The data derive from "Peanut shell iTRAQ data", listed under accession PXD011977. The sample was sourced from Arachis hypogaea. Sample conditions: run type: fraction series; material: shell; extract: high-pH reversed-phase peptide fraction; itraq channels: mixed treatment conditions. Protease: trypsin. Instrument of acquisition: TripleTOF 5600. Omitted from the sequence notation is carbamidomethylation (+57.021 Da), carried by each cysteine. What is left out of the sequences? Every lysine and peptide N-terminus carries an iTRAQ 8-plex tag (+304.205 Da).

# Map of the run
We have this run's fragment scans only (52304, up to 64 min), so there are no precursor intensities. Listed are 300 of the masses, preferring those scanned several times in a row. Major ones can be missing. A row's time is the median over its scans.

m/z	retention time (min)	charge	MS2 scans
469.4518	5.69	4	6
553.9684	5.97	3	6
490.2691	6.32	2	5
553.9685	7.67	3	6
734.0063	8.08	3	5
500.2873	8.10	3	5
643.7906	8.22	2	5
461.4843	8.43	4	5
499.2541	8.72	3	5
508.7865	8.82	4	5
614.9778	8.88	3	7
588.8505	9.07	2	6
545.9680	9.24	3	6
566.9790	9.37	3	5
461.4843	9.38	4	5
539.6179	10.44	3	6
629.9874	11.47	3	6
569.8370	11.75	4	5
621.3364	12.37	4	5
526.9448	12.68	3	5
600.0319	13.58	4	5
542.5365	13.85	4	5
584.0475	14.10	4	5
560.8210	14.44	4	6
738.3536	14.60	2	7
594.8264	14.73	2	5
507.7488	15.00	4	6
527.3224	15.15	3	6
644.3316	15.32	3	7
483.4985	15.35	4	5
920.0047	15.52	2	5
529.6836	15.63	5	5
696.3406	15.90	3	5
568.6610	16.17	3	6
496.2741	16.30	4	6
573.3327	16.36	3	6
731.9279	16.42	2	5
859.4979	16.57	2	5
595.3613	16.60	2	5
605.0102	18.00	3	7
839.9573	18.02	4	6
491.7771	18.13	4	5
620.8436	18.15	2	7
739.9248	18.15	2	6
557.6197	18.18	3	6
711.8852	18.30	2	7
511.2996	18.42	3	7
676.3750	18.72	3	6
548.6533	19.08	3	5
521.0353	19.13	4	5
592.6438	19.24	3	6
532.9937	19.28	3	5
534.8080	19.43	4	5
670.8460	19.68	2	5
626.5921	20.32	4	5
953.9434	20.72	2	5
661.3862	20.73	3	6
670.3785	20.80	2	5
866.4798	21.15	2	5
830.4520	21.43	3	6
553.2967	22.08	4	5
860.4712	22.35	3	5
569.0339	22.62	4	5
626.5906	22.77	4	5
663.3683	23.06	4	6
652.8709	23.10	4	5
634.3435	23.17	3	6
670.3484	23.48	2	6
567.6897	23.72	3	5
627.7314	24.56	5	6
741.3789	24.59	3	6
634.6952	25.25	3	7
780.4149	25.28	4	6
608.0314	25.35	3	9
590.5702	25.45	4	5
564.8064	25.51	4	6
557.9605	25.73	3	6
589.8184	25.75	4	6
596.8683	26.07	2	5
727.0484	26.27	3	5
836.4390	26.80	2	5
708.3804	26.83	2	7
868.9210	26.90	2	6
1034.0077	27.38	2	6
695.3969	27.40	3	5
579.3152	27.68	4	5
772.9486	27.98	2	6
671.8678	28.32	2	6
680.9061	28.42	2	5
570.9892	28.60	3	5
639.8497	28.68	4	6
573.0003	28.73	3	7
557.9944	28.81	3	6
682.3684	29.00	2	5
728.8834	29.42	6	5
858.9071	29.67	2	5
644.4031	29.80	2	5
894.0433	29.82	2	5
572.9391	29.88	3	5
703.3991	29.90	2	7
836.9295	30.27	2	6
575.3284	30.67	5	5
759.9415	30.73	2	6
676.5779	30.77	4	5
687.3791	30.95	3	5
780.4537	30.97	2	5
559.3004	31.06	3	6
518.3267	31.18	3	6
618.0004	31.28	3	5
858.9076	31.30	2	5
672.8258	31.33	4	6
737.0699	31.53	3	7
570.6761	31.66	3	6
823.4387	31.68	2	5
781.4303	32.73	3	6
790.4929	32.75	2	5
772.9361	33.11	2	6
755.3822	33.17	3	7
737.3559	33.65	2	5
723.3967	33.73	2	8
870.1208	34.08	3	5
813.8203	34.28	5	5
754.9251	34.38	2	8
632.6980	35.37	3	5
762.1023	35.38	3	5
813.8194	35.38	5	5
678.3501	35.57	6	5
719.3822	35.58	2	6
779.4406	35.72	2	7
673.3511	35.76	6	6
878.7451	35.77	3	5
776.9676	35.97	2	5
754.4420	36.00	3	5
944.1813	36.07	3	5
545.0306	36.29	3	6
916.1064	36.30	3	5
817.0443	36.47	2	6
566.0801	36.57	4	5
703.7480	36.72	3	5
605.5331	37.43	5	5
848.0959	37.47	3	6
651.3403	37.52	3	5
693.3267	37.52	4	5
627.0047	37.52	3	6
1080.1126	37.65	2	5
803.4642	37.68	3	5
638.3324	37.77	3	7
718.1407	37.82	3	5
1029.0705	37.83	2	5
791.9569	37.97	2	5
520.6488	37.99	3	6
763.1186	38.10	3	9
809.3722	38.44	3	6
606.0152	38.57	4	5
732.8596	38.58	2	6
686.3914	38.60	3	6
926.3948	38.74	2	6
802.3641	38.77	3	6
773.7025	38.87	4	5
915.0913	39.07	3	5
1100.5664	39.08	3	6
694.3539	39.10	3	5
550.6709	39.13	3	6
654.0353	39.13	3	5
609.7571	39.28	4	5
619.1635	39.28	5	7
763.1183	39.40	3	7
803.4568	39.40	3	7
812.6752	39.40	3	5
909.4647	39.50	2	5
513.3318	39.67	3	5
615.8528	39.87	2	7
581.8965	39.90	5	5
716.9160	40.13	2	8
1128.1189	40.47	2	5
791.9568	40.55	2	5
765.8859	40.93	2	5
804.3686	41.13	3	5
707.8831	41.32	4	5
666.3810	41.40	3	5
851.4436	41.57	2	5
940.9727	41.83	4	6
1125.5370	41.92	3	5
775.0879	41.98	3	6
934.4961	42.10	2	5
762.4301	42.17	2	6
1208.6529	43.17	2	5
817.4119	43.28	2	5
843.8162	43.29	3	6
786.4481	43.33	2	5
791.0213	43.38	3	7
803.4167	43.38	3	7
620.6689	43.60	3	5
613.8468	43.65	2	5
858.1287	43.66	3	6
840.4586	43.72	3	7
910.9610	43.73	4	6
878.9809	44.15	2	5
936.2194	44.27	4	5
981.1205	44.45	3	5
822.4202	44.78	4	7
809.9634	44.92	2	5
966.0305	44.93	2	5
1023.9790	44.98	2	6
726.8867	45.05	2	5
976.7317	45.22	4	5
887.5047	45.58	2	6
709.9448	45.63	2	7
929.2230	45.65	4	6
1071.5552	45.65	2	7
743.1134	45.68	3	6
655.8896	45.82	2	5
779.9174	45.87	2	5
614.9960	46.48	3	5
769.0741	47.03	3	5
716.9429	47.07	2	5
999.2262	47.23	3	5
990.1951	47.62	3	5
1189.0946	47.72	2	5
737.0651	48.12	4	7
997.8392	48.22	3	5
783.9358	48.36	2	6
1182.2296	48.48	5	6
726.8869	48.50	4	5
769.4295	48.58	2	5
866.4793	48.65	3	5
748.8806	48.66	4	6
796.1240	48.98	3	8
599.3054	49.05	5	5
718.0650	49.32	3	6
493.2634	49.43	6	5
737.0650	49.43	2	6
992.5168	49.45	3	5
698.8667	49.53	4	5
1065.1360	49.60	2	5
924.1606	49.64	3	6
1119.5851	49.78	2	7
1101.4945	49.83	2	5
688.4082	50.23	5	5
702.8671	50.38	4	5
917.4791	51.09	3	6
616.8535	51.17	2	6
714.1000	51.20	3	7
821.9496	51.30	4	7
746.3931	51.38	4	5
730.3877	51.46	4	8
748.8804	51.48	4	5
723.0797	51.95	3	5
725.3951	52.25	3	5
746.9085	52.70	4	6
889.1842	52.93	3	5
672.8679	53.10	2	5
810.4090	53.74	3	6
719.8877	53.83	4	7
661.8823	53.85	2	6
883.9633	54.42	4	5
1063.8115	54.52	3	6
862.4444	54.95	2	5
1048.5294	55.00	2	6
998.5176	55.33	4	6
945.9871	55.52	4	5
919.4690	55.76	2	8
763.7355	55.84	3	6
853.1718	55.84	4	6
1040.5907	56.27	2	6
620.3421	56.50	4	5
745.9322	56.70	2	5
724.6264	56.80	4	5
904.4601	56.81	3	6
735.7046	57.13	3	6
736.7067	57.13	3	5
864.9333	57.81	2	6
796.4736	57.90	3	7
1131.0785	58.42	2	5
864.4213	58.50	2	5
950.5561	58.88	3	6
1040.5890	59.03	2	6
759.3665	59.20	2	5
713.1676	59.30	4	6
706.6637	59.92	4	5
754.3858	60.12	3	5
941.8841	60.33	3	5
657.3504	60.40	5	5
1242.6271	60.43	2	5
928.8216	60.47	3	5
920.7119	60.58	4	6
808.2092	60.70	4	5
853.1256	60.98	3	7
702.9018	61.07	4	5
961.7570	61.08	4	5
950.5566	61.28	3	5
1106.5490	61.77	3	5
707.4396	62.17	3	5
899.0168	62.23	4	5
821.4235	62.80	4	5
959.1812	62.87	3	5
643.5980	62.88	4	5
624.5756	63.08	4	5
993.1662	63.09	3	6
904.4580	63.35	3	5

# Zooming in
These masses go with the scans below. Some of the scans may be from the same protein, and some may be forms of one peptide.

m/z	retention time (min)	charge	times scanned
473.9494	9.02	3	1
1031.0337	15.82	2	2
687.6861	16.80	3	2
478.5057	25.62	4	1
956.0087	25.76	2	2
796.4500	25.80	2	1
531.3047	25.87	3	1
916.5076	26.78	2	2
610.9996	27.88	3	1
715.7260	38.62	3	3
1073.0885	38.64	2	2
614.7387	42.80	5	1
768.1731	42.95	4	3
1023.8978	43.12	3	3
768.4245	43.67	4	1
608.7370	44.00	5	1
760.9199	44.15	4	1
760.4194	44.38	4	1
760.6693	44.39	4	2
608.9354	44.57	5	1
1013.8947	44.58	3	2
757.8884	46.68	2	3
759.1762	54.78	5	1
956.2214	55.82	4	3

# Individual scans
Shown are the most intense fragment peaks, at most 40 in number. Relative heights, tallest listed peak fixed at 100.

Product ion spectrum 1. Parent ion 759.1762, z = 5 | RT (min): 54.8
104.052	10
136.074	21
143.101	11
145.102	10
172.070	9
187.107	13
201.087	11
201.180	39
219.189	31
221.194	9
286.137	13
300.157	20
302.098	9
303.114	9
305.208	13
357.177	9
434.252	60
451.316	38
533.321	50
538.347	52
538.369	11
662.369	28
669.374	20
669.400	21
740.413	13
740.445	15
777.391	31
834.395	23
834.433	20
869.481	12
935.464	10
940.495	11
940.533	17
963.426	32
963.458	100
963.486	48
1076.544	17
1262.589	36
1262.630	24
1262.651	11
Possible sequences:
1. EVEDGELADVAAVSAGNNYEVGNMIAEAMSK: fairly confident
From: a variant or close relative of RuBisCO large subunit-binding protein subunit beta (Ahy_A07g036958, A0A445CHG7)
Fragment ions: {"imm(M)": 104.052, "imm(Y)": 136.074, "internal GN": 172.070, "internal VS": 187.107, "internal AE": 201.087, "internal ADV": 286.137, "internal GEL": 300.157, "internal EDG": 302.098, "internal ADVA": 357.177, "b1": 434.252, "y1": 451.316, "b2": 533.321, "y2": 538.347, "b3": 662.369, "y3": 669.400, "y4": 740.413, "b4": 777.391, "y5": 869.481, "a6": 935.464, "y6": 940.495, "b6": 963.458, "b7": 1076.544, "b9": 1262.589}

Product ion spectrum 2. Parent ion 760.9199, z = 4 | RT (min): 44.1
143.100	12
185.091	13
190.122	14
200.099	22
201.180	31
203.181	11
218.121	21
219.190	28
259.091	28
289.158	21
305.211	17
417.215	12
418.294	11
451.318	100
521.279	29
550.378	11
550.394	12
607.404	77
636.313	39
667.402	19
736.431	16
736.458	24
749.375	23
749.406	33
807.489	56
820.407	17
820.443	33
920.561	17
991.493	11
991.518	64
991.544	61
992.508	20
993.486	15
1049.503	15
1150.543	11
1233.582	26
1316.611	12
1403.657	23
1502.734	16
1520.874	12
Possible sequences:
1. TN[Deamidated]DLAGDGTTTSVVLAQGLIAEGVK as its M+1 isotope: fairly confident
From: RuBisCO large subunit-binding protein subunit beta (Ahy_A07g036958, A0A445CHG7)
Fragment ions: {"tag ion": 305.211, "y1": 451.318, "b2": 521.279, "y2": 550.394, "y3": 607.404, "b3": 636.313, "y4": 736.458, "b4": 749.406, "y5": 807.489, "b5": 820.443, "y6": 920.561, "b8": 1049.503, "b9": 1150.543, "b10-H2O": 1233.582}

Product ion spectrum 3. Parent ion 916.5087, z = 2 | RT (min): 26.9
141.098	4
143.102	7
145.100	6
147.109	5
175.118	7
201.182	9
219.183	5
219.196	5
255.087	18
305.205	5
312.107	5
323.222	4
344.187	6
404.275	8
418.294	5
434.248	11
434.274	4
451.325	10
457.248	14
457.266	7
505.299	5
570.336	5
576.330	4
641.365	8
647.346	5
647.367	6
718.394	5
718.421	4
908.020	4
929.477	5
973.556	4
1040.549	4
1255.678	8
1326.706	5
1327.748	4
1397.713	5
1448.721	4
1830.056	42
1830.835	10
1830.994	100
Possible sequences:
1. EAAAALAAVEAQQQR as its M+1 isotope: confident
From: SH3 domain-containing protein (Ahy_B03g068044, A0A445A8K2)
Fragment ions: {"y1": 175.118, "b1": 434.248, "b2": 505.299, "b3": 576.330, "b4": 647.367, "b5": 718.394, "y8": 929.477, "b8": 973.556, "y12": 1255.678, "y13": 1326.706, "precursor": 1830.994}

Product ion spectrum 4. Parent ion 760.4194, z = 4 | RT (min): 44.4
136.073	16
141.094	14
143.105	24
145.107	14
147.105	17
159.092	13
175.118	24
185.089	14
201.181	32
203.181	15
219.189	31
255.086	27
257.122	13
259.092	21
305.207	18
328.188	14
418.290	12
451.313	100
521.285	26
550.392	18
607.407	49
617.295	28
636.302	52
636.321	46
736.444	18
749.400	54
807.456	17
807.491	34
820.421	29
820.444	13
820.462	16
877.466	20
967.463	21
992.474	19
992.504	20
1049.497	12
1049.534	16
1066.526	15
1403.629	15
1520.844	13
Possible sequences:
1. TNDLAGDGTTTSVVLAQGLIAEGVK: tentative
From: RuBisCO large subunit-binding protein subunit beta (Ahy_A07g036958, A0A445CHG7), if the peptide is right
Fragment ions: {"internal AQG": 257.122, "y1": 451.313, "y2": 550.392, "y3": 607.407, "y4": 736.444, "y5": 807.491}

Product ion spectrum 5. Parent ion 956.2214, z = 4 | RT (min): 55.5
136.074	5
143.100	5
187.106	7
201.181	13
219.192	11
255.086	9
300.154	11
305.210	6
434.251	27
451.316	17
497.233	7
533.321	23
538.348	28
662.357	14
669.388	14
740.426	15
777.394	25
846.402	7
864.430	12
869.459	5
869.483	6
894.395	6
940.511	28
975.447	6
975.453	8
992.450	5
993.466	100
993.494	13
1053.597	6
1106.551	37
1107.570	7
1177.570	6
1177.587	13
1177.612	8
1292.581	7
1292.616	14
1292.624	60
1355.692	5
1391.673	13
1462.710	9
Possible sequences:
1. EVEDSELADVAAVSAGNNYEVGNMIAEAMSK: confident
From: RuBisCO large subunit-binding protein subunit beta (Ahy_A07g036958, A0A445CHG7)
Fragment ions: {"imm(Y)": 136.074, "internal VS": 187.106, "internal LAD": 300.154, "tag ion": 305.210, "b1": 434.251, "y1": 451.316, "b2": 533.321, "y2": 538.348, "b3": 662.357, "y3": 669.388, "y4": 740.426, "b4": 777.394, "b5-H2O": 846.402, "b5": 864.430, "y5": 869.459, "y6": 940.511, "b6-H2O": 975.453, "b6": 993.466, "y7": 1053.597, "b7": 1106.551, "b8": 1177.587, "b9": 1292.616, "y10": 1355.692, "b10": 1391.673, "b11": 1462.710}

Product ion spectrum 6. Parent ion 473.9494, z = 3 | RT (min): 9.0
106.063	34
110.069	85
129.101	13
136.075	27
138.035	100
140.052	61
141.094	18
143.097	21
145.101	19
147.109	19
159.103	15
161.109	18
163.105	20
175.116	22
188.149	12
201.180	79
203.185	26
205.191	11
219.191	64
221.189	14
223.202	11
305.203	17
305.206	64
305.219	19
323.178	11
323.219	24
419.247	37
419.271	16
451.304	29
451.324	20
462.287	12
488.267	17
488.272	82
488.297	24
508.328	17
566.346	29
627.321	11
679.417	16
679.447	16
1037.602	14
Possible sequences:
1. SGVAISRRNR: doubtful
From: a variant or close relative of RuBisCO large subunit-binding protein subunit beta (Ahy_A07g036958, A0A445CHG7), if the peptide is right
Fragment ions: {"y1": 175.116, "b7++": 488.297, "b8++": 566.346}

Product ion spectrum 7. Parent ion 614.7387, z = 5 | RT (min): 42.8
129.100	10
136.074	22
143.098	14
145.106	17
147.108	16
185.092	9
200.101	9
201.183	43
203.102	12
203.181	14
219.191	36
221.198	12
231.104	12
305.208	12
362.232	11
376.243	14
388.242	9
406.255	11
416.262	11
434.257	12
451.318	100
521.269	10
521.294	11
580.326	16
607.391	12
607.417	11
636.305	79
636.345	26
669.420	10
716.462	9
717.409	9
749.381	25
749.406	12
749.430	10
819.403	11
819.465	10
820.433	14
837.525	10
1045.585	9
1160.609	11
Possible sequences:
1. TN[Deamidated]DLAGDGTTTSVVLAQGLITEGVK: fairly confident
From: a variant or close relative of RuBisCO large subunit-binding protein subunit beta (Ahy_A07g036958, A0A445CHG7)
Fragment ions: {"b1": 406.255, "y1": 451.318, "b2": 521.294, "y3": 607.417, "b3": 636.305, "b4": 749.406, "b5": 820.433}

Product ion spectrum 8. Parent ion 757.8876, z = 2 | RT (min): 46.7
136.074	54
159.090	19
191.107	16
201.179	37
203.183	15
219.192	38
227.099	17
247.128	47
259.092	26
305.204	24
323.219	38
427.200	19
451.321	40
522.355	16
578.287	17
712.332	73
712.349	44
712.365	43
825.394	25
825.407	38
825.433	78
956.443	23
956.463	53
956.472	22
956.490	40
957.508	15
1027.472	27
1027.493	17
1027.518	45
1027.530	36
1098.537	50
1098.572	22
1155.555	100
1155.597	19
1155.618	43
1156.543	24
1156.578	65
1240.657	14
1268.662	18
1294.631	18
Possible sequences:
1. YEDLMAAGIID: confident
From: RuBisCO large subunit-binding protein subunit beta (Ahy_A07g036958, A0A445CHG7)
Fragment ions: {"imm(Y)": 136.074, "y2": 247.128, "b3": 712.349, "b4": 825.433, "b5": 956.472, "b6": 1027.518, "b7": 1098.537, "b8": 1155.555, "a9": 1240.657, "b9": 1268.662}

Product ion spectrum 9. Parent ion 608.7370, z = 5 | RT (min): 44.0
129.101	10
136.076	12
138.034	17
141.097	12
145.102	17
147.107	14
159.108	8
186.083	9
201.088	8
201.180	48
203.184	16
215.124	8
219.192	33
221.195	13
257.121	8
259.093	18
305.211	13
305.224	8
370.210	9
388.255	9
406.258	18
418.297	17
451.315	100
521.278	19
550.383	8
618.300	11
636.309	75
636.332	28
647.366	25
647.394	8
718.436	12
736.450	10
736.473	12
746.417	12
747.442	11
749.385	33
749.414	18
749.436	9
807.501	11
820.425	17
Possible sequences:
1. TN[Deamidated]DLAGDGTTTSVVLAQGLIAEGVK: fairly confident
From: RuBisCO large subunit-binding protein subunit beta (Ahy_A07g036958, A0A445CHG7)
Fragment ions: {"internal AQG": 257.121, "tag ion": 305.211, "b1": 406.258, "y1": 451.315, "b2": 521.278, "y2": 550.383, "b3-H2O": 618.300, "b3": 636.309, "y4-H2O": 718.436, "y4": 736.450, "b4": 749.385, "y5": 807.501, "b5": 820.425}

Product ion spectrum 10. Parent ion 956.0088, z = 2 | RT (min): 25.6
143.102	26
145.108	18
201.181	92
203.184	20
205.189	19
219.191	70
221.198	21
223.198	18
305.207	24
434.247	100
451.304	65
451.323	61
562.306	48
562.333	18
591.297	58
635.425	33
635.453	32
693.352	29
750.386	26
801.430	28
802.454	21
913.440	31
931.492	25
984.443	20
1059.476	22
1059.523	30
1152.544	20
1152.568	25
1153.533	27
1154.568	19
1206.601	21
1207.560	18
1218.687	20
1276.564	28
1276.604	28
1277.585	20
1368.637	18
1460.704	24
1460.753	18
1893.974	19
Possible sequences:
1. EQMGYTFDALK: confident
From: Complex III subunit II (Ahy_B08g094418, A0A444Y8T0)
Fragment ions: {"b1": 434.247, "y1": 451.323, "b2": 562.306, "b3": 693.352, "b4": 750.386, "b5": 913.440, "y8": 1218.687, "b8": 1276.564, "b10": 1460.704, "y10-NH3": 1460.753}

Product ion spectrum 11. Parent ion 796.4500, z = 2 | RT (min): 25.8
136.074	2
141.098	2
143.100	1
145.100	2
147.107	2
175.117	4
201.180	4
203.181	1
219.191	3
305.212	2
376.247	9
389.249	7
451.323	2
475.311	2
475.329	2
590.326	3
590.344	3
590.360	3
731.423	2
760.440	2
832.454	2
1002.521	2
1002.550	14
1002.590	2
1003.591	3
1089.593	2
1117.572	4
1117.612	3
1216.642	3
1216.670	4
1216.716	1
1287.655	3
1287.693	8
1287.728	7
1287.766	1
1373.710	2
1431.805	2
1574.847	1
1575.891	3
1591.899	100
Possible sequences:
1. AVDGITLNDITR: confident
From: Complex III subunit II (Ahy_B08g094418, A0A444Y8T0)
Fragment ions: {"y1": 175.117, "tag ion": 305.212, "b1": 376.247, "y3": 389.249, "b2": 475.311, "b3": 590.344, "b5": 760.440, "y7": 832.454, "y9": 1002.550, "y10": 1117.572, "y11": 1216.642}

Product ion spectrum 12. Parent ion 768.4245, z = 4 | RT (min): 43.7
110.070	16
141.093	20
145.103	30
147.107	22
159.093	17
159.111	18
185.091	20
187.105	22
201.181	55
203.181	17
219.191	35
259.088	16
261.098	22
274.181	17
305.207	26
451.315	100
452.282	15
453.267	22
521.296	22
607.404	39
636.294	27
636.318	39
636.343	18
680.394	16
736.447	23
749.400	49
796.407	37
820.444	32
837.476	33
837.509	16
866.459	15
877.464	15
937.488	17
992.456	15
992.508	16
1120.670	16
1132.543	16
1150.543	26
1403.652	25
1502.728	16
Possible sequences:
1. TN[Deamidated]DLAGDGTTTSVVLAQGLITEGVK as its M+1 isotope: fairly confident
From: a variant or close relative of RuBisCO large subunit-binding protein subunit beta (Ahy_A07g036958, A0A445CHG7)
Fragment ions: {"y1": 451.315, "b2": 521.296, "y3": 607.404, "b3": 636.318, "y4": 736.447, "b4": 749.400, "b5": 820.444, "y5": 837.509, "b6": 877.464, "y8": 1120.670, "b9-H2O": 1132.543, "b9": 1150.543}

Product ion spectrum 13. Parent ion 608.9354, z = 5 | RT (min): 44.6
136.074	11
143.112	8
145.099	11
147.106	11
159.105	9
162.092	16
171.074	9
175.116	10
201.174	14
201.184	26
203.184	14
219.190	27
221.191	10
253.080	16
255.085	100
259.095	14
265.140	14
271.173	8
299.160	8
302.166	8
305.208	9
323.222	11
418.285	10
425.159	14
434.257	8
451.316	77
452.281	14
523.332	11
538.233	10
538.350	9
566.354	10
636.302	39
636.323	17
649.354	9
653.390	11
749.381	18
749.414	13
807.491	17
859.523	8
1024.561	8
Possible sequences:
1. TN[Deamidated]DLAGDGTTTSVVLAQGLIAEGVK as its M+1 isotope: doubtful
2. TN[Deamidated]DLAGDGTTTSVVLAQ[Deamidated]GLIAEGVK: doubtful
The extra dalton could be deamidation or an isotope peak.
From: RuBisCO large subunit-binding protein subunit beta (Ahy_A07g036958, A0A445CHG7), if the peptide is right
Fragment ions for the leading candidate: {"y1": 451.316, "y6-NH3++": 452.281, "b3": 636.323, "y5": 807.491}

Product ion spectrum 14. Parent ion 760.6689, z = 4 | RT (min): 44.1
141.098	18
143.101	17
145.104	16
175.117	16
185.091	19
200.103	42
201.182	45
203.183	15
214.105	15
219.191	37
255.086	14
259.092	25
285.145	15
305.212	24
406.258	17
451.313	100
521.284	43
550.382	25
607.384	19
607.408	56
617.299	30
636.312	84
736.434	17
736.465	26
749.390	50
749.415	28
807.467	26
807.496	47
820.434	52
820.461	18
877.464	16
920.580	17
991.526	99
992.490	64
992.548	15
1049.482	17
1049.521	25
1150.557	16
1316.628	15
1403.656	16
Same neutral mass as scan 9, at another charge and at about the same time. The peaks in common include that scan's b2, b3, b4, b5, y1, y2, y4 and y5.
Possible sequences:
1. TN[Deamidated]DLAGDGTTTSVVLAQGLIAEGVK: confident
From: RuBisCO large subunit-binding protein subunit beta (Ahy_A07g036958, A0A445CHG7)
Fragment ions: {"internal AQ": 200.103, "tag ion": 305.212, "b1": 406.258, "y1": 451.313, "b2": 521.284, "y2": 550.382, "y3": 607.408, "b3": 636.312, "y4": 736.465, "b4": 749.390, "y5": 807.496, "b5": 820.434, "b6": 877.464, "y6": 920.580, "b7": 992.490, "b8": 1049.521, "b9": 1150.557}

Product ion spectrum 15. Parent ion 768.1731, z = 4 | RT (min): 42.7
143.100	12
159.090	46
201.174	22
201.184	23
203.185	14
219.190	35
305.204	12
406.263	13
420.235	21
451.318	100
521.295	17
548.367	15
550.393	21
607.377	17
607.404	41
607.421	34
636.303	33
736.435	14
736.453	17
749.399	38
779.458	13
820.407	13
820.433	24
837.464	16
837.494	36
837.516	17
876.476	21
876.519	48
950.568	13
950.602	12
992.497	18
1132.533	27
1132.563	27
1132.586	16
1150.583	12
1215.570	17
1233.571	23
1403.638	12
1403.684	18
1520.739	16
The same neutral mass as scan 7, at another charge and at about the same time. The peaks in common include that scan's b1, b2, b3, b4, b5, y1 and y3.
Possible sequences:
1. TN[Deamidated]DLAGDGTTTSVVLAQGLITEGVK: confident
From: a variant or close relative of RuBisCO large subunit-binding protein subunit beta (Ahy_A07g036958, A0A445CHG7)
Fragment ions: {"b1": 406.263, "y1": 451.318, "b2": 521.295, "y2": 550.393, "y3": 607.404, "b3": 636.303, "y4": 736.453, "b4": 749.399, "b5": 820.433, "y5": 837.494, "y6": 950.568, "b7": 992.497, "b9-H2O": 1132.533, "b10-H2O": 1233.571, "b13-H2O": 1520.739}

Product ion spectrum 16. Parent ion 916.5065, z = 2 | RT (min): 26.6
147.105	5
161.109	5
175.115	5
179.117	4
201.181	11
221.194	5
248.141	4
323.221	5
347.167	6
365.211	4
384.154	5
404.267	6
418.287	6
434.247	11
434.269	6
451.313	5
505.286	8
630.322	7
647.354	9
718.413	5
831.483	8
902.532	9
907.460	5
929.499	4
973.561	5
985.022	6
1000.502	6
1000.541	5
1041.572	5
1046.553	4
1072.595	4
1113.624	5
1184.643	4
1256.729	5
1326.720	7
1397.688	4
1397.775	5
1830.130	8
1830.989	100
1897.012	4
Possible sequences:
1. EAAAALAAVEAQQQR as its M+1 isotope: confident
From: SH3 domain-containing protein (Ahy_B03g068044, A0A445A8K2)
Fragment ions: {"b1": 434.247, "b2": 505.286, "y5": 630.322, "b4": 647.354, "b5": 718.413, "b6": 831.483, "b7": 902.532, "b8": 973.561, "y9": 1000.502, "y11": 1184.643, "y13": 1326.720, "y14": 1397.775, "precursor": 1830.989}

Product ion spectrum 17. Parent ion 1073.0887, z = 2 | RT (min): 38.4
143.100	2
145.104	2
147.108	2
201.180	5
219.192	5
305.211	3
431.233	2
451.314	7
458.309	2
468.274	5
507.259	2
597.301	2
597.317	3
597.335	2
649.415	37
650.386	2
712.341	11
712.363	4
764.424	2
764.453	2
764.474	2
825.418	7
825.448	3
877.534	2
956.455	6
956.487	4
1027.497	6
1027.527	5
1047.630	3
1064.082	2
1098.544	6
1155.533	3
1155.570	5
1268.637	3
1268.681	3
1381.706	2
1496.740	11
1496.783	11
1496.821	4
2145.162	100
Compared with scan 8, this peptide measures about 630.40 Da heavier. Shared peaks include that scan's b3, b4, b5, b6, b7, b8 and b9. Shifted by that mass: scan 8's y2 to 877.534 (y5 here).
Possible sequences:
1. YEDLMAAGIIDPTK: confident
From: RuBisCO large subunit-binding protein subunit beta (Ahy_A07g036958, A0A445CHG7)
Fragment ions: {"tag ion": 305.211, "y1": 451.314, "b1": 468.274, "b2": 597.317, "y3": 649.415, "b3": 712.341, "y4": 764.453, "b4": 825.418, "y5": 877.534, "b5": 956.455, "b6": 1027.497, "y7": 1047.630, "precursor-H2O++": 1064.082, "b7": 1098.544, "b8": 1155.570, "b9": 1268.637, "b10": 1381.706, "b11": 1496.740, "precursor": 2145.162}

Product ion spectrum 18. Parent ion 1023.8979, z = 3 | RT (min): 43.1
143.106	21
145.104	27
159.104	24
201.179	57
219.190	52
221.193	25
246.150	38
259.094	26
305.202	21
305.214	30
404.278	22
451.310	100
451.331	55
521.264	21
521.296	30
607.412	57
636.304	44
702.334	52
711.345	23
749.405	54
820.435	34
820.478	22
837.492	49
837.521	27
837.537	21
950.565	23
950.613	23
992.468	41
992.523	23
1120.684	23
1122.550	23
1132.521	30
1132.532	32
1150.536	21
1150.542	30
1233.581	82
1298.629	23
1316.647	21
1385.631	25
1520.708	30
The same neutral mass as scan 15, at another charge and at about the same time. Shared peaks include that scan's b2, b3, b4, b5, y1, y3, y5 and y6.
Possible sequences:
1. TN[Deamidated]DLAGDGTTTSVVLAQGLITEGVK: fairly confident
From: a variant or close relative of RuBisCO large subunit-binding protein subunit beta (Ahy_A07g036958, A0A445CHG7)
Fragment ions: {"y1": 451.310, "b2": 521.296, "y3": 607.412, "b3": 636.304, "b4": 749.405, "b5": 820.435, "y5-NH3": 820.478, "y5": 837.492, "y6": 950.565, "b7": 992.468, "y8": 1120.684, "a9": 1122.550, "b9-H2O": 1132.532, "b9": 1150.542, "b10-H2O": 1233.581, "b13-H2O": 1520.708}

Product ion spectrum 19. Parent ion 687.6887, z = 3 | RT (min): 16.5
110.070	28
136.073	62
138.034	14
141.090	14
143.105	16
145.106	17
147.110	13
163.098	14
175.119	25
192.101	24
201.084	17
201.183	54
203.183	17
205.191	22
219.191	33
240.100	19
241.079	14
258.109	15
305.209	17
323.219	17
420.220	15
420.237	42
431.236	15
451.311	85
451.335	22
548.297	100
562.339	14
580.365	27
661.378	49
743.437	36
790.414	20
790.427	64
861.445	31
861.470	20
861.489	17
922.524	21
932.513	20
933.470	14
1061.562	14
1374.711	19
Possible sequences:
1. N[Deamidated]QIEAAEQEYEK: confident
From: RuBisCO large subunit-binding protein subunit beta (Ahy_A07g036958, A0A445CHG7)
Fragment ions: {"imm(Y)": 136.073, "internal EQ-H2O": 240.100, "internal EQ": 258.109, "b1": 420.237, "y1": 451.311, "b2": 548.297, "y2-H2O": 562.339, "y2": 580.365, "b3": 661.378, "y3": 743.437, "b4": 790.427, "b5": 861.470, "b6": 932.513, "b7": 1061.562}

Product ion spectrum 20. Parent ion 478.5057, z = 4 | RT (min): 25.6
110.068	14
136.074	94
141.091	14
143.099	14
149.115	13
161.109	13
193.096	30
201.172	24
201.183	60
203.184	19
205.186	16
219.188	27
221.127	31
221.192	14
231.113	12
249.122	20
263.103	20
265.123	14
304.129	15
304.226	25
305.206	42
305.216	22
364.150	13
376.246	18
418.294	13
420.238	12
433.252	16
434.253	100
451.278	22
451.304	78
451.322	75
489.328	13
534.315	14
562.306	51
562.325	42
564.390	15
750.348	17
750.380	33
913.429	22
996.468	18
Same neutral mass as scan 10, in a different charge state and at about the same time. Shared peaks include that scan's b1, b2, b4, b5 and y1.
Possible sequences:
1. EQMGYTFDALK: confident
From: Complex III subunit II (Ahy_B08g094418, A0A444Y8T0)
Fragment ions: {"imm(Y)": 136.074, "internal TFD": 364.150, "b1": 434.253, "y1": 451.322, "a2": 534.315, "b2": 562.306, "y2": 564.390, "b4": 750.380, "b5": 913.429, "b6-H2O": 996.468}

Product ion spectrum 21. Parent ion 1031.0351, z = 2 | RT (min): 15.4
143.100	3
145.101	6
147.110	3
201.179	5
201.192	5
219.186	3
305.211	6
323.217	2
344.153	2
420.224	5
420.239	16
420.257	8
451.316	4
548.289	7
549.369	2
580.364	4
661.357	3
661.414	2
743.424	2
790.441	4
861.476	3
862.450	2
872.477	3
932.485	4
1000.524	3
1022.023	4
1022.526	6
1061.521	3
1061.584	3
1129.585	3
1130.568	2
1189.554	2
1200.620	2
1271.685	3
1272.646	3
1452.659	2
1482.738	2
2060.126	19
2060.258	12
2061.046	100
Same neutral mass as scan 19, at another charge. The peaks in common include that scan's b1, b2, b5, y1, y2 and y3.
Possible sequences:
1. N[Deamidated]QIEAAEQEYEK: confident
From: RuBisCO large subunit-binding protein subunit beta (Ahy_A07g036958, A0A445CHG7)
Fragment ions: {"tag ion": 305.211, "b1": 420.239, "y1": 451.316, "b2": 548.289, "y2": 580.364, "y3": 743.424, "b5": 861.476, "y4": 872.477, "b6": 932.485, "y5": 1000.524, "precursor-H2O++": 1022.023, "precursor-NH3++": 1022.526, "b7": 1061.521, "y6": 1129.585, "y7": 1200.620, "precursor": 2061.046}

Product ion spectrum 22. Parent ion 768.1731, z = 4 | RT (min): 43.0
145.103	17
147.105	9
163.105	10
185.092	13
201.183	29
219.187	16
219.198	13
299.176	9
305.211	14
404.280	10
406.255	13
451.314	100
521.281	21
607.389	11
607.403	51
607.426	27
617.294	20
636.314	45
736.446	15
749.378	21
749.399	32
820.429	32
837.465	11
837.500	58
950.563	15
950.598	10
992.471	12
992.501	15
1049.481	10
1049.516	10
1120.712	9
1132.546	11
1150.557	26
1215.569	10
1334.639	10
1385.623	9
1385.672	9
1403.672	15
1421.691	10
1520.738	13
Same precursor as scan 15 and at about the same time. Recurring here: scan 15's b1, b3, b4, b5, y1, y3, y4 and y5.
Possible sequences:
1. TN[Deamidated]DLAGDGTTTSVVLAQGLITEGVK: confident
From: a variant or close relative of RuBisCO large subunit-binding protein subunit beta (Ahy_A07g036958, A0A445CHG7)
Fragment ions: {"tag ion": 305.211, "b1": 406.255, "y1": 451.314, "b2": 521.281, "y3": 607.403, "b3": 636.314, "y4": 736.446, "b4": 749.399, "b5": 820.429, "y5": 837.500, "y6": 950.598, "b7": 992.471, "b8": 1049.516, "b9-H2O": 1132.546, "b9": 1150.557, "b11-H2O": 1334.639, "b12-H2O": 1421.691, "b13-H2O": 1520.738}

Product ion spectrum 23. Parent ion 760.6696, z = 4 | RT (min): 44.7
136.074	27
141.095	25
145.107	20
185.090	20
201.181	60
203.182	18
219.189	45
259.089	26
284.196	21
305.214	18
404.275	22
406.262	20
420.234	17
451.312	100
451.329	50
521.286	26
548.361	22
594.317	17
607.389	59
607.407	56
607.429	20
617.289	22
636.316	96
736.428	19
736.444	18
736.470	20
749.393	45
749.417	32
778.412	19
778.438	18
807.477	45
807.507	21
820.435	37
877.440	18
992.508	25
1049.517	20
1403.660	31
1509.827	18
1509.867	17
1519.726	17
Same neutral mass as scan 9, at another charge. Shared peaks include scan 9's b1, b2, b3, b4, b5, y1 and y4.
Possible sequences:
1. TN[Deamidated]DLAGDGTTTSVVLAQGLIAEGVK: fairly confident
From: RuBisCO large subunit-binding protein subunit beta (Ahy_A07g036958, A0A445CHG7)
Fragment ions: {"internal VLA": 284.196, "tag ion": 305.214, "b1": 406.262, "y1": 451.312, "b2": 521.286, "y3": 607.407, "b3": 636.316, "y4": 736.444, "b4": 749.393, "y5": 807.477, "b5": 820.435, "b6": 877.440, "b8": 1049.517}

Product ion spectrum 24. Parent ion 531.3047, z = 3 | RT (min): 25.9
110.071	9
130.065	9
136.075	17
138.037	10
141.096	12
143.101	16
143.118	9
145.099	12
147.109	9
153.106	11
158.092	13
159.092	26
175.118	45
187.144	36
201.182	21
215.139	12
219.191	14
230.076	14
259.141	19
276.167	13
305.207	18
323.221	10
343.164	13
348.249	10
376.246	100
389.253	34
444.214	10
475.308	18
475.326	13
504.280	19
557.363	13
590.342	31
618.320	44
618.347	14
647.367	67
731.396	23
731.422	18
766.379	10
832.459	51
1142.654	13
Same neutral mass as scan 11, in a different charge state and at about the same time. Shared peaks include that scan's b1, b3, y1, y3 and y7.
Possible sequences:
1. AVDGITLNDITR: confident
From: Complex III subunit II (Ahy_B08g094418, A0A444Y8T0)
Fragment ions: {"y1-NH3": 158.092, "y1": 175.118, "internal IT-CO": 187.144, "internal IT": 215.139, "internal ND": 230.076, "y2-NH3": 259.141, "y2": 276.167, "internal LND": 343.164, "a1": 348.249, "b1": 376.246, "y3": 389.253, "b2": 475.326, "y4": 504.280, "b3": 590.342, "y5": 618.320, "b4": 647.367, "y6": 731.396, "y7": 832.459}

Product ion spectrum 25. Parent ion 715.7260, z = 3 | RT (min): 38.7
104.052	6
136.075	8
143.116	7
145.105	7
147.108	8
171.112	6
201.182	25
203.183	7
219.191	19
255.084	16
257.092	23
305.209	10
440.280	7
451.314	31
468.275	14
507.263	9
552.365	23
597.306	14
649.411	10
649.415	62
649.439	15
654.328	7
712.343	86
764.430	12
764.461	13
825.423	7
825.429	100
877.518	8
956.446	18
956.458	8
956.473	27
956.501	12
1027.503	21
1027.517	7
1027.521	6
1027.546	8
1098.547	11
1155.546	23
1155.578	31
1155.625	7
The same neutral mass as scan 17, at another charge and at about the same time. Shared peaks include that scan's b4, b5, b6, b7, b8, y1, y3 and y5.
Possible sequences:
1. YEDLMAAGIIDPTK: confident
From: RuBisCO large subunit-binding protein subunit beta (Ahy_A07g036958, A0A445CHG7)
Fragment ions: {"imm(M)": 104.052, "imm(Y)": 136.075, "internal GI-CO": 143.116, "internal GI": 171.112, "a1": 440.280, "y1": 451.314, "b1": 468.275, "y2": 552.365, "y3": 649.415, "b3": 712.343, "b4": 825.429, "y5": 877.518, "b5": 956.473, "b6": 1027.503, "b7": 1098.547, "b8": 1155.578}

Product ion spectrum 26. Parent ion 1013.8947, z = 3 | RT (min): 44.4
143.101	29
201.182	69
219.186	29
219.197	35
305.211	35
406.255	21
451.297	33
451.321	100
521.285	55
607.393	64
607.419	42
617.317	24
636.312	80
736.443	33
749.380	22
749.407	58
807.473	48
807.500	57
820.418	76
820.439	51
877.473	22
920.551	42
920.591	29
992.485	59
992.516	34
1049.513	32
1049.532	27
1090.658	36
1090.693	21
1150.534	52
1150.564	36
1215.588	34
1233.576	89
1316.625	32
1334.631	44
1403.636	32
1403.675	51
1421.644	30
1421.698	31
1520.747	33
Same neutral mass as scan 23, in a different charge state and at about the same time. Shared peaks include scan 23's b2, b3, b4, b5, b8, y1, y3 and y4.
Possible sequences:
1. TN[Deamidated]DLAGDGTTTSVVLAQGLIAEGVK: confident
From: RuBisCO large subunit-binding protein subunit beta (Ahy_A07g036958, A0A445CHG7)
Fragment ions: {"b1": 406.255, "y1": 451.321, "b2": 521.285, "y3": 607.419, "b3": 636.312, "y4": 736.443, "b4": 749.407, "y5": 807.500, "b5": 820.439, "b6": 877.473, "y6": 920.591, "b7": 992.485, "b8": 1049.513, "y8": 1090.693, "b9": 1150.564, "b10-H2O": 1233.576, "b11-H2O": 1334.631, "b12-H2O": 1421.644, "b13-H2O": 1520.747}

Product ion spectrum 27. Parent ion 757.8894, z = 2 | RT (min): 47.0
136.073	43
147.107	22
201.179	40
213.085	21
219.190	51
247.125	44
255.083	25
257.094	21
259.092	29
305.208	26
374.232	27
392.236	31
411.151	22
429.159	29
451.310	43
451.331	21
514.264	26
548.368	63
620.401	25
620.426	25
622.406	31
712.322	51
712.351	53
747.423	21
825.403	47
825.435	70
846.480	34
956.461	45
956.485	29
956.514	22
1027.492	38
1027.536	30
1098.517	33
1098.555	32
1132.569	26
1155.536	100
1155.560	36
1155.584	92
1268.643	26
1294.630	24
Same precursor as scan 8 and at about the same time. The peaks in common include that scan's b3, b4, b5, b7, b8, b9 and y2.
Possible sequences:
1. YEDLMAAGIID: confident
From: RuBisCO large subunit-binding protein subunit beta (Ahy_A07g036958, A0A445CHG7)
Fragment ions: {"imm(Y)": 136.073, "y2": 247.125, "b3": 712.351, "b4": 825.435, "b5": 956.461, "b6": 1027.492, "b7": 1098.555, "b8": 1155.560, "b9": 1268.643}

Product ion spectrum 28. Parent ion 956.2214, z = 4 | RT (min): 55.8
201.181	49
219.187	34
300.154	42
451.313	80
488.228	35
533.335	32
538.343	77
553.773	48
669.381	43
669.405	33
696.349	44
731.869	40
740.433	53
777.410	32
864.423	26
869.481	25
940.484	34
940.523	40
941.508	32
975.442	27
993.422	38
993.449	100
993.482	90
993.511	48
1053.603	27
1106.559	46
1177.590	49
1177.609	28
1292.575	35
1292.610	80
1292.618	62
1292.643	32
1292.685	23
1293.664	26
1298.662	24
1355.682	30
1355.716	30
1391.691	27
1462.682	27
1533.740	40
The same precursor as scan 5 and at about the same time. Shared peaks include scan 5's b10, y1, y2, y3, y4, y6, y7 and y10.
Possible sequences:
1. EVEDSELADVAAVSAGNNYEVGNMIAEAMSK: confident
From: RuBisCO large subunit-binding protein subunit beta (Ahy_A07g036958, A0A445CHG7)
Fragment ions: {"internal LAD": 300.154, "y1": 451.313, "y2": 538.343, "y3": 669.381, "y4": 740.433, "b5": 864.423, "y5": 869.481, "y6": 940.523, "b6-H2O": 975.442, "b6": 993.482, "y7": 1053.603, "b7": 1106.559, "b8": 1177.590, "b9": 1292.618, "y9": 1298.662, "y10": 1355.682, "b10": 1391.691, "b12": 1533.740}

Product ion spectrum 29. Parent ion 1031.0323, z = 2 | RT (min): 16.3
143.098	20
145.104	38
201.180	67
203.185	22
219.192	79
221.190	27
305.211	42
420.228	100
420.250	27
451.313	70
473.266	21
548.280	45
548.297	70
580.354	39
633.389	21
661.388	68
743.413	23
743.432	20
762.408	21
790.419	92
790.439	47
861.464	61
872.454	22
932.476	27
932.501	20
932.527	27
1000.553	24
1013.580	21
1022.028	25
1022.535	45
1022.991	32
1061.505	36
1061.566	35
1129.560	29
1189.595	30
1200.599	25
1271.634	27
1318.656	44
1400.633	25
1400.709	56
Same precursor as scan 21. Shared peaks include that scan's b2, b5, b6, y1, y2, y3, y6 and y7.
Possible sequences:
1. N[Deamidated]QIEAAEQEYEK: leaning
2. NQ[Deamidated]IEAAEQEYEK: doubtful
These differ only in where the modification sits.
From: RuBisCO large subunit-binding protein subunit beta (Ahy_A07g036958, A0A445CHG7)
Fragment ions for the leading candidate: {"tag ion": 305.211, "y1": 451.313, "b2": 548.297, "y2": 580.354, "a3": 633.389, "b3": 661.388, "y3": 743.432, "b4": 790.419, "b5": 861.464, "y4": 872.454, "b6": 932.501, "precursor-H2O++": 1022.028, "precursor-NH3++": 1022.535, "y6": 1129.560, "b8": 1189.595, "y7": 1200.599, "y8": 1271.634, "b9": 1318.656, "y9": 1400.709}

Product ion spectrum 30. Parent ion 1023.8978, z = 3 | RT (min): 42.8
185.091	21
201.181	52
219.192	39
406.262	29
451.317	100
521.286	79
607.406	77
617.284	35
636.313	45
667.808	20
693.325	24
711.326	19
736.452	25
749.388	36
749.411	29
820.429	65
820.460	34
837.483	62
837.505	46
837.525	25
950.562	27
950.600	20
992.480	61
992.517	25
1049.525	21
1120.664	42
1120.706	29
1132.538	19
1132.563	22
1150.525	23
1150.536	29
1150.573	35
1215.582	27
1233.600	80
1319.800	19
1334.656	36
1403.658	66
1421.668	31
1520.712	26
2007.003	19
Same precursor as scan 18 and at about the same time. Shared peaks include that scan's b4, b5, b7, b9, y1, y3, y5 and y8.
Possible sequences:
1. TN[Deamidated]DLAGDGTTTSVVLAQGLITEGVK: confident
From: a variant or close relative of RuBisCO large subunit-binding protein subunit beta (Ahy_A07g036958, A0A445CHG7)
Fragment ions: {"b1": 406.262, "y1": 451.317, "b2": 521.286, "y3": 607.406, "b3": 636.313, "y4": 736.452, "b4": 749.388, "b5": 820.429, "y5-NH3": 820.460, "y5": 837.505, "y6": 950.600, "b7": 992.480, "b8": 1049.525, "y8": 1120.706, "b9-H2O": 1132.538, "b9": 1150.536, "b10-H2O": 1233.600, "y10": 1319.800, "b11-H2O": 1334.656, "b12-H2O": 1421.668, "b13-H2O": 1520.712, "b18": 2007.003}

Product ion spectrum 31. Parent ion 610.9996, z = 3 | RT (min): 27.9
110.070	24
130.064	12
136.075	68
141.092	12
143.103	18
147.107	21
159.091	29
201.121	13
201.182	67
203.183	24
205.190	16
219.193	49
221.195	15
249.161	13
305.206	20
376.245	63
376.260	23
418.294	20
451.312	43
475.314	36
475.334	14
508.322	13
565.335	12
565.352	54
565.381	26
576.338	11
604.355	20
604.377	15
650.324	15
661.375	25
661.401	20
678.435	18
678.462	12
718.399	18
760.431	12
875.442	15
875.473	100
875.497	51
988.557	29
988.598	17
Possible sequences:
1. EAAAALAAVEAQQQR: tentative
From: SH3 domain-containing protein (Ahy_B03g068044, A0A445A8K2), if the peptide is right
Fragment ions: {"b3": 576.338, "b5": 718.399}

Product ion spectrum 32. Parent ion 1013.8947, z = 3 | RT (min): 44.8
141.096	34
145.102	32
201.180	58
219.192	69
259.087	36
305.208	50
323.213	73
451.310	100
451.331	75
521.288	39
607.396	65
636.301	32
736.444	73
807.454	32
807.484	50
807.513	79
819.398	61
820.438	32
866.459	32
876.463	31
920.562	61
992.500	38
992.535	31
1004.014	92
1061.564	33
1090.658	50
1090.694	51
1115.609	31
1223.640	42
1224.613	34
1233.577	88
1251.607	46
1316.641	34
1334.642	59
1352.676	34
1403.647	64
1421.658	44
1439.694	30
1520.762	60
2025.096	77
The same precursor as scan 26 and at about the same time. Recurring here: that scan's b2, b5, b7, y1, y4, y5 and y8.
Possible sequences:
1. TN[Deamidated]DLAGDGTTTSVVLAQGLIAEGVK: fairly confident
From: RuBisCO large subunit-binding protein subunit beta (Ahy_A07g036958, A0A445CHG7)
Fragment ions: {"y1": 451.310, "b2": 521.288, "y4": 736.444, "y5": 807.484, "b5": 820.438, "y6": 920.562, "b7": 992.500, "y8": 1090.694, "b10-H2O": 1233.577, "b10": 1251.607, "b11-H2O": 1334.642, "b12-H2O": 1421.658, "b12": 1439.694, "b13-H2O": 1520.762}

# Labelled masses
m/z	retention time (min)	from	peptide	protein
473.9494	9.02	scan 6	SGVAISRRNR (only a guess)	a variant or close relative of RuBisCO large subunit-binding protein subunit beta (A0A445CHG7), if the peptide is right
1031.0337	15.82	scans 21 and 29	N[Deamidated]QIEAAEQEYEK	RuBisCO large subunit-binding protein subunit beta (A0A445CHG7)
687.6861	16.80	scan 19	N[Deamidated]QIEAAEQEYEK	RuBisCO large subunit-binding protein subunit beta (A0A445CHG7)
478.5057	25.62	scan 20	EQMGYTFDALK	Complex III subunit II (A0A444Y8T0)
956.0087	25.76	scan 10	EQMGYTFDALK	Complex III subunit II (A0A444Y8T0)
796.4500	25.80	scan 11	AVDGITLNDITR	Complex III subunit II (A0A444Y8T0)
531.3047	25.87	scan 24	AVDGITLNDITR	Complex III subunit II (A0A444Y8T0)
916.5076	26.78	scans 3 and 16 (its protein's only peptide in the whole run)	EAAAALAAVEAQQQR as its M+1 isotope	SH3 domain-containing protein (A0A445A8K2) (rests on one peptide)
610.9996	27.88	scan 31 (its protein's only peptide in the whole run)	EAAAALAAVEAQQQR (uncertain)	SH3 domain-containing protein (A0A445A8K2), if the peptide is right (rests on one peptide)
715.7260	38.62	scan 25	YEDLMAAGIIDPTK	RuBisCO large subunit-binding protein subunit beta (A0A445CHG7)
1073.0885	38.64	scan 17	YEDLMAAGIIDPTK	RuBisCO large subunit-binding protein subunit beta (A0A445CHG7)
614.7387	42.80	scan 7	TN[Deamidated]DLAGDGTTTSVVLAQGLITEGVK	a variant or close relative of RuBisCO large subunit-binding protein subunit beta (A0A445CHG7)
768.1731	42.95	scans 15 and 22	TN[Deamidated]DLAGDGTTTSVVLAQGLITEGVK	a variant or close relative of RuBisCO large subunit-binding protein subunit beta (A0A445CHG7)
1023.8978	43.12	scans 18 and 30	TN[Deamidated]DLAGDGTTTSVVLAQGLITEGVK	a variant or close relative of RuBisCO large subunit-binding protein subunit beta (A0A445CHG7)
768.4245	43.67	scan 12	TN[Deamidated]DLAGDGTTTSVVLAQGLITEGVK as its M+1 isotope	a variant or close relative of RuBisCO large subunit-binding protein subunit beta (A0A445CHG7)
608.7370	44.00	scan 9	TN[Deamidated]DLAGDGTTTSVVLAQGLIAEGVK	RuBisCO large subunit-binding protein subunit beta (A0A445CHG7)
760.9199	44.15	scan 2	TN[Deamidated]DLAGDGTTTSVVLAQGLIAEGVK as its M+1 isotope	RuBisCO large subunit-binding protein subunit beta (A0A445CHG7)
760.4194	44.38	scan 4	TNDLAGDGTTTSVVLAQGLIAEGVK (uncertain)	RuBisCO large subunit-binding protein subunit beta (A0A445CHG7), if the peptide is right
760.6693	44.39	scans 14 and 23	TN[Deamidated]DLAGDGTTTSVVLAQGLIAEGVK	RuBisCO large subunit-binding protein subunit beta (A0A445CHG7)
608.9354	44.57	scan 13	TN[Deamidated]DLAGDGTTTSVVLAQGLIAEGVK as its M+1 isotope (only a guess)	RuBisCO large subunit-binding protein subunit beta (A0A445CHG7), if the peptide is right
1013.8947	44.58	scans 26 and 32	TN[Deamidated]DLAGDGTTTSVVLAQGLIAEGVK	RuBisCO large subunit-binding protein subunit beta (A0A445CHG7)
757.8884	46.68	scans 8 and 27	YEDLMAAGIID	RuBisCO large subunit-binding protein subunit beta (A0A445CHG7)
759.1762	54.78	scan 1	EVEDGELADVAAVSAGNNYEVGNMIAEAMSK	a variant or close relative of RuBisCO large subunit-binding protein subunit beta (A0A445CHG7)
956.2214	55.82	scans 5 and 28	EVEDSELADVAAVSAGNNYEVGNMIAEAMSK	RuBisCO large subunit-binding protein subunit beta (A0A445CHG7)

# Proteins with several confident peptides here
- Scans 1, 2, 5, 7, 8, 9, 12, 14, 15, 17, 18, 19, 21, 22, 23, 25, 26, 27, 28, 29, 30 and 32: 7 peptides of RuBisCO large subunit-binding protein subunit beta (Ahy_A07g036958, A0A445CHG7) or of its close relatives. Scans 4, 6 and 13 may belong here too.
- Scans 10, 11, 20 and 24: 2 peptides of Complex III subunit II (Ahy_B08g094418, A0A444Y8T0). These scans cover residues 1191-1201 and 1496-1507 of its 1541 residues.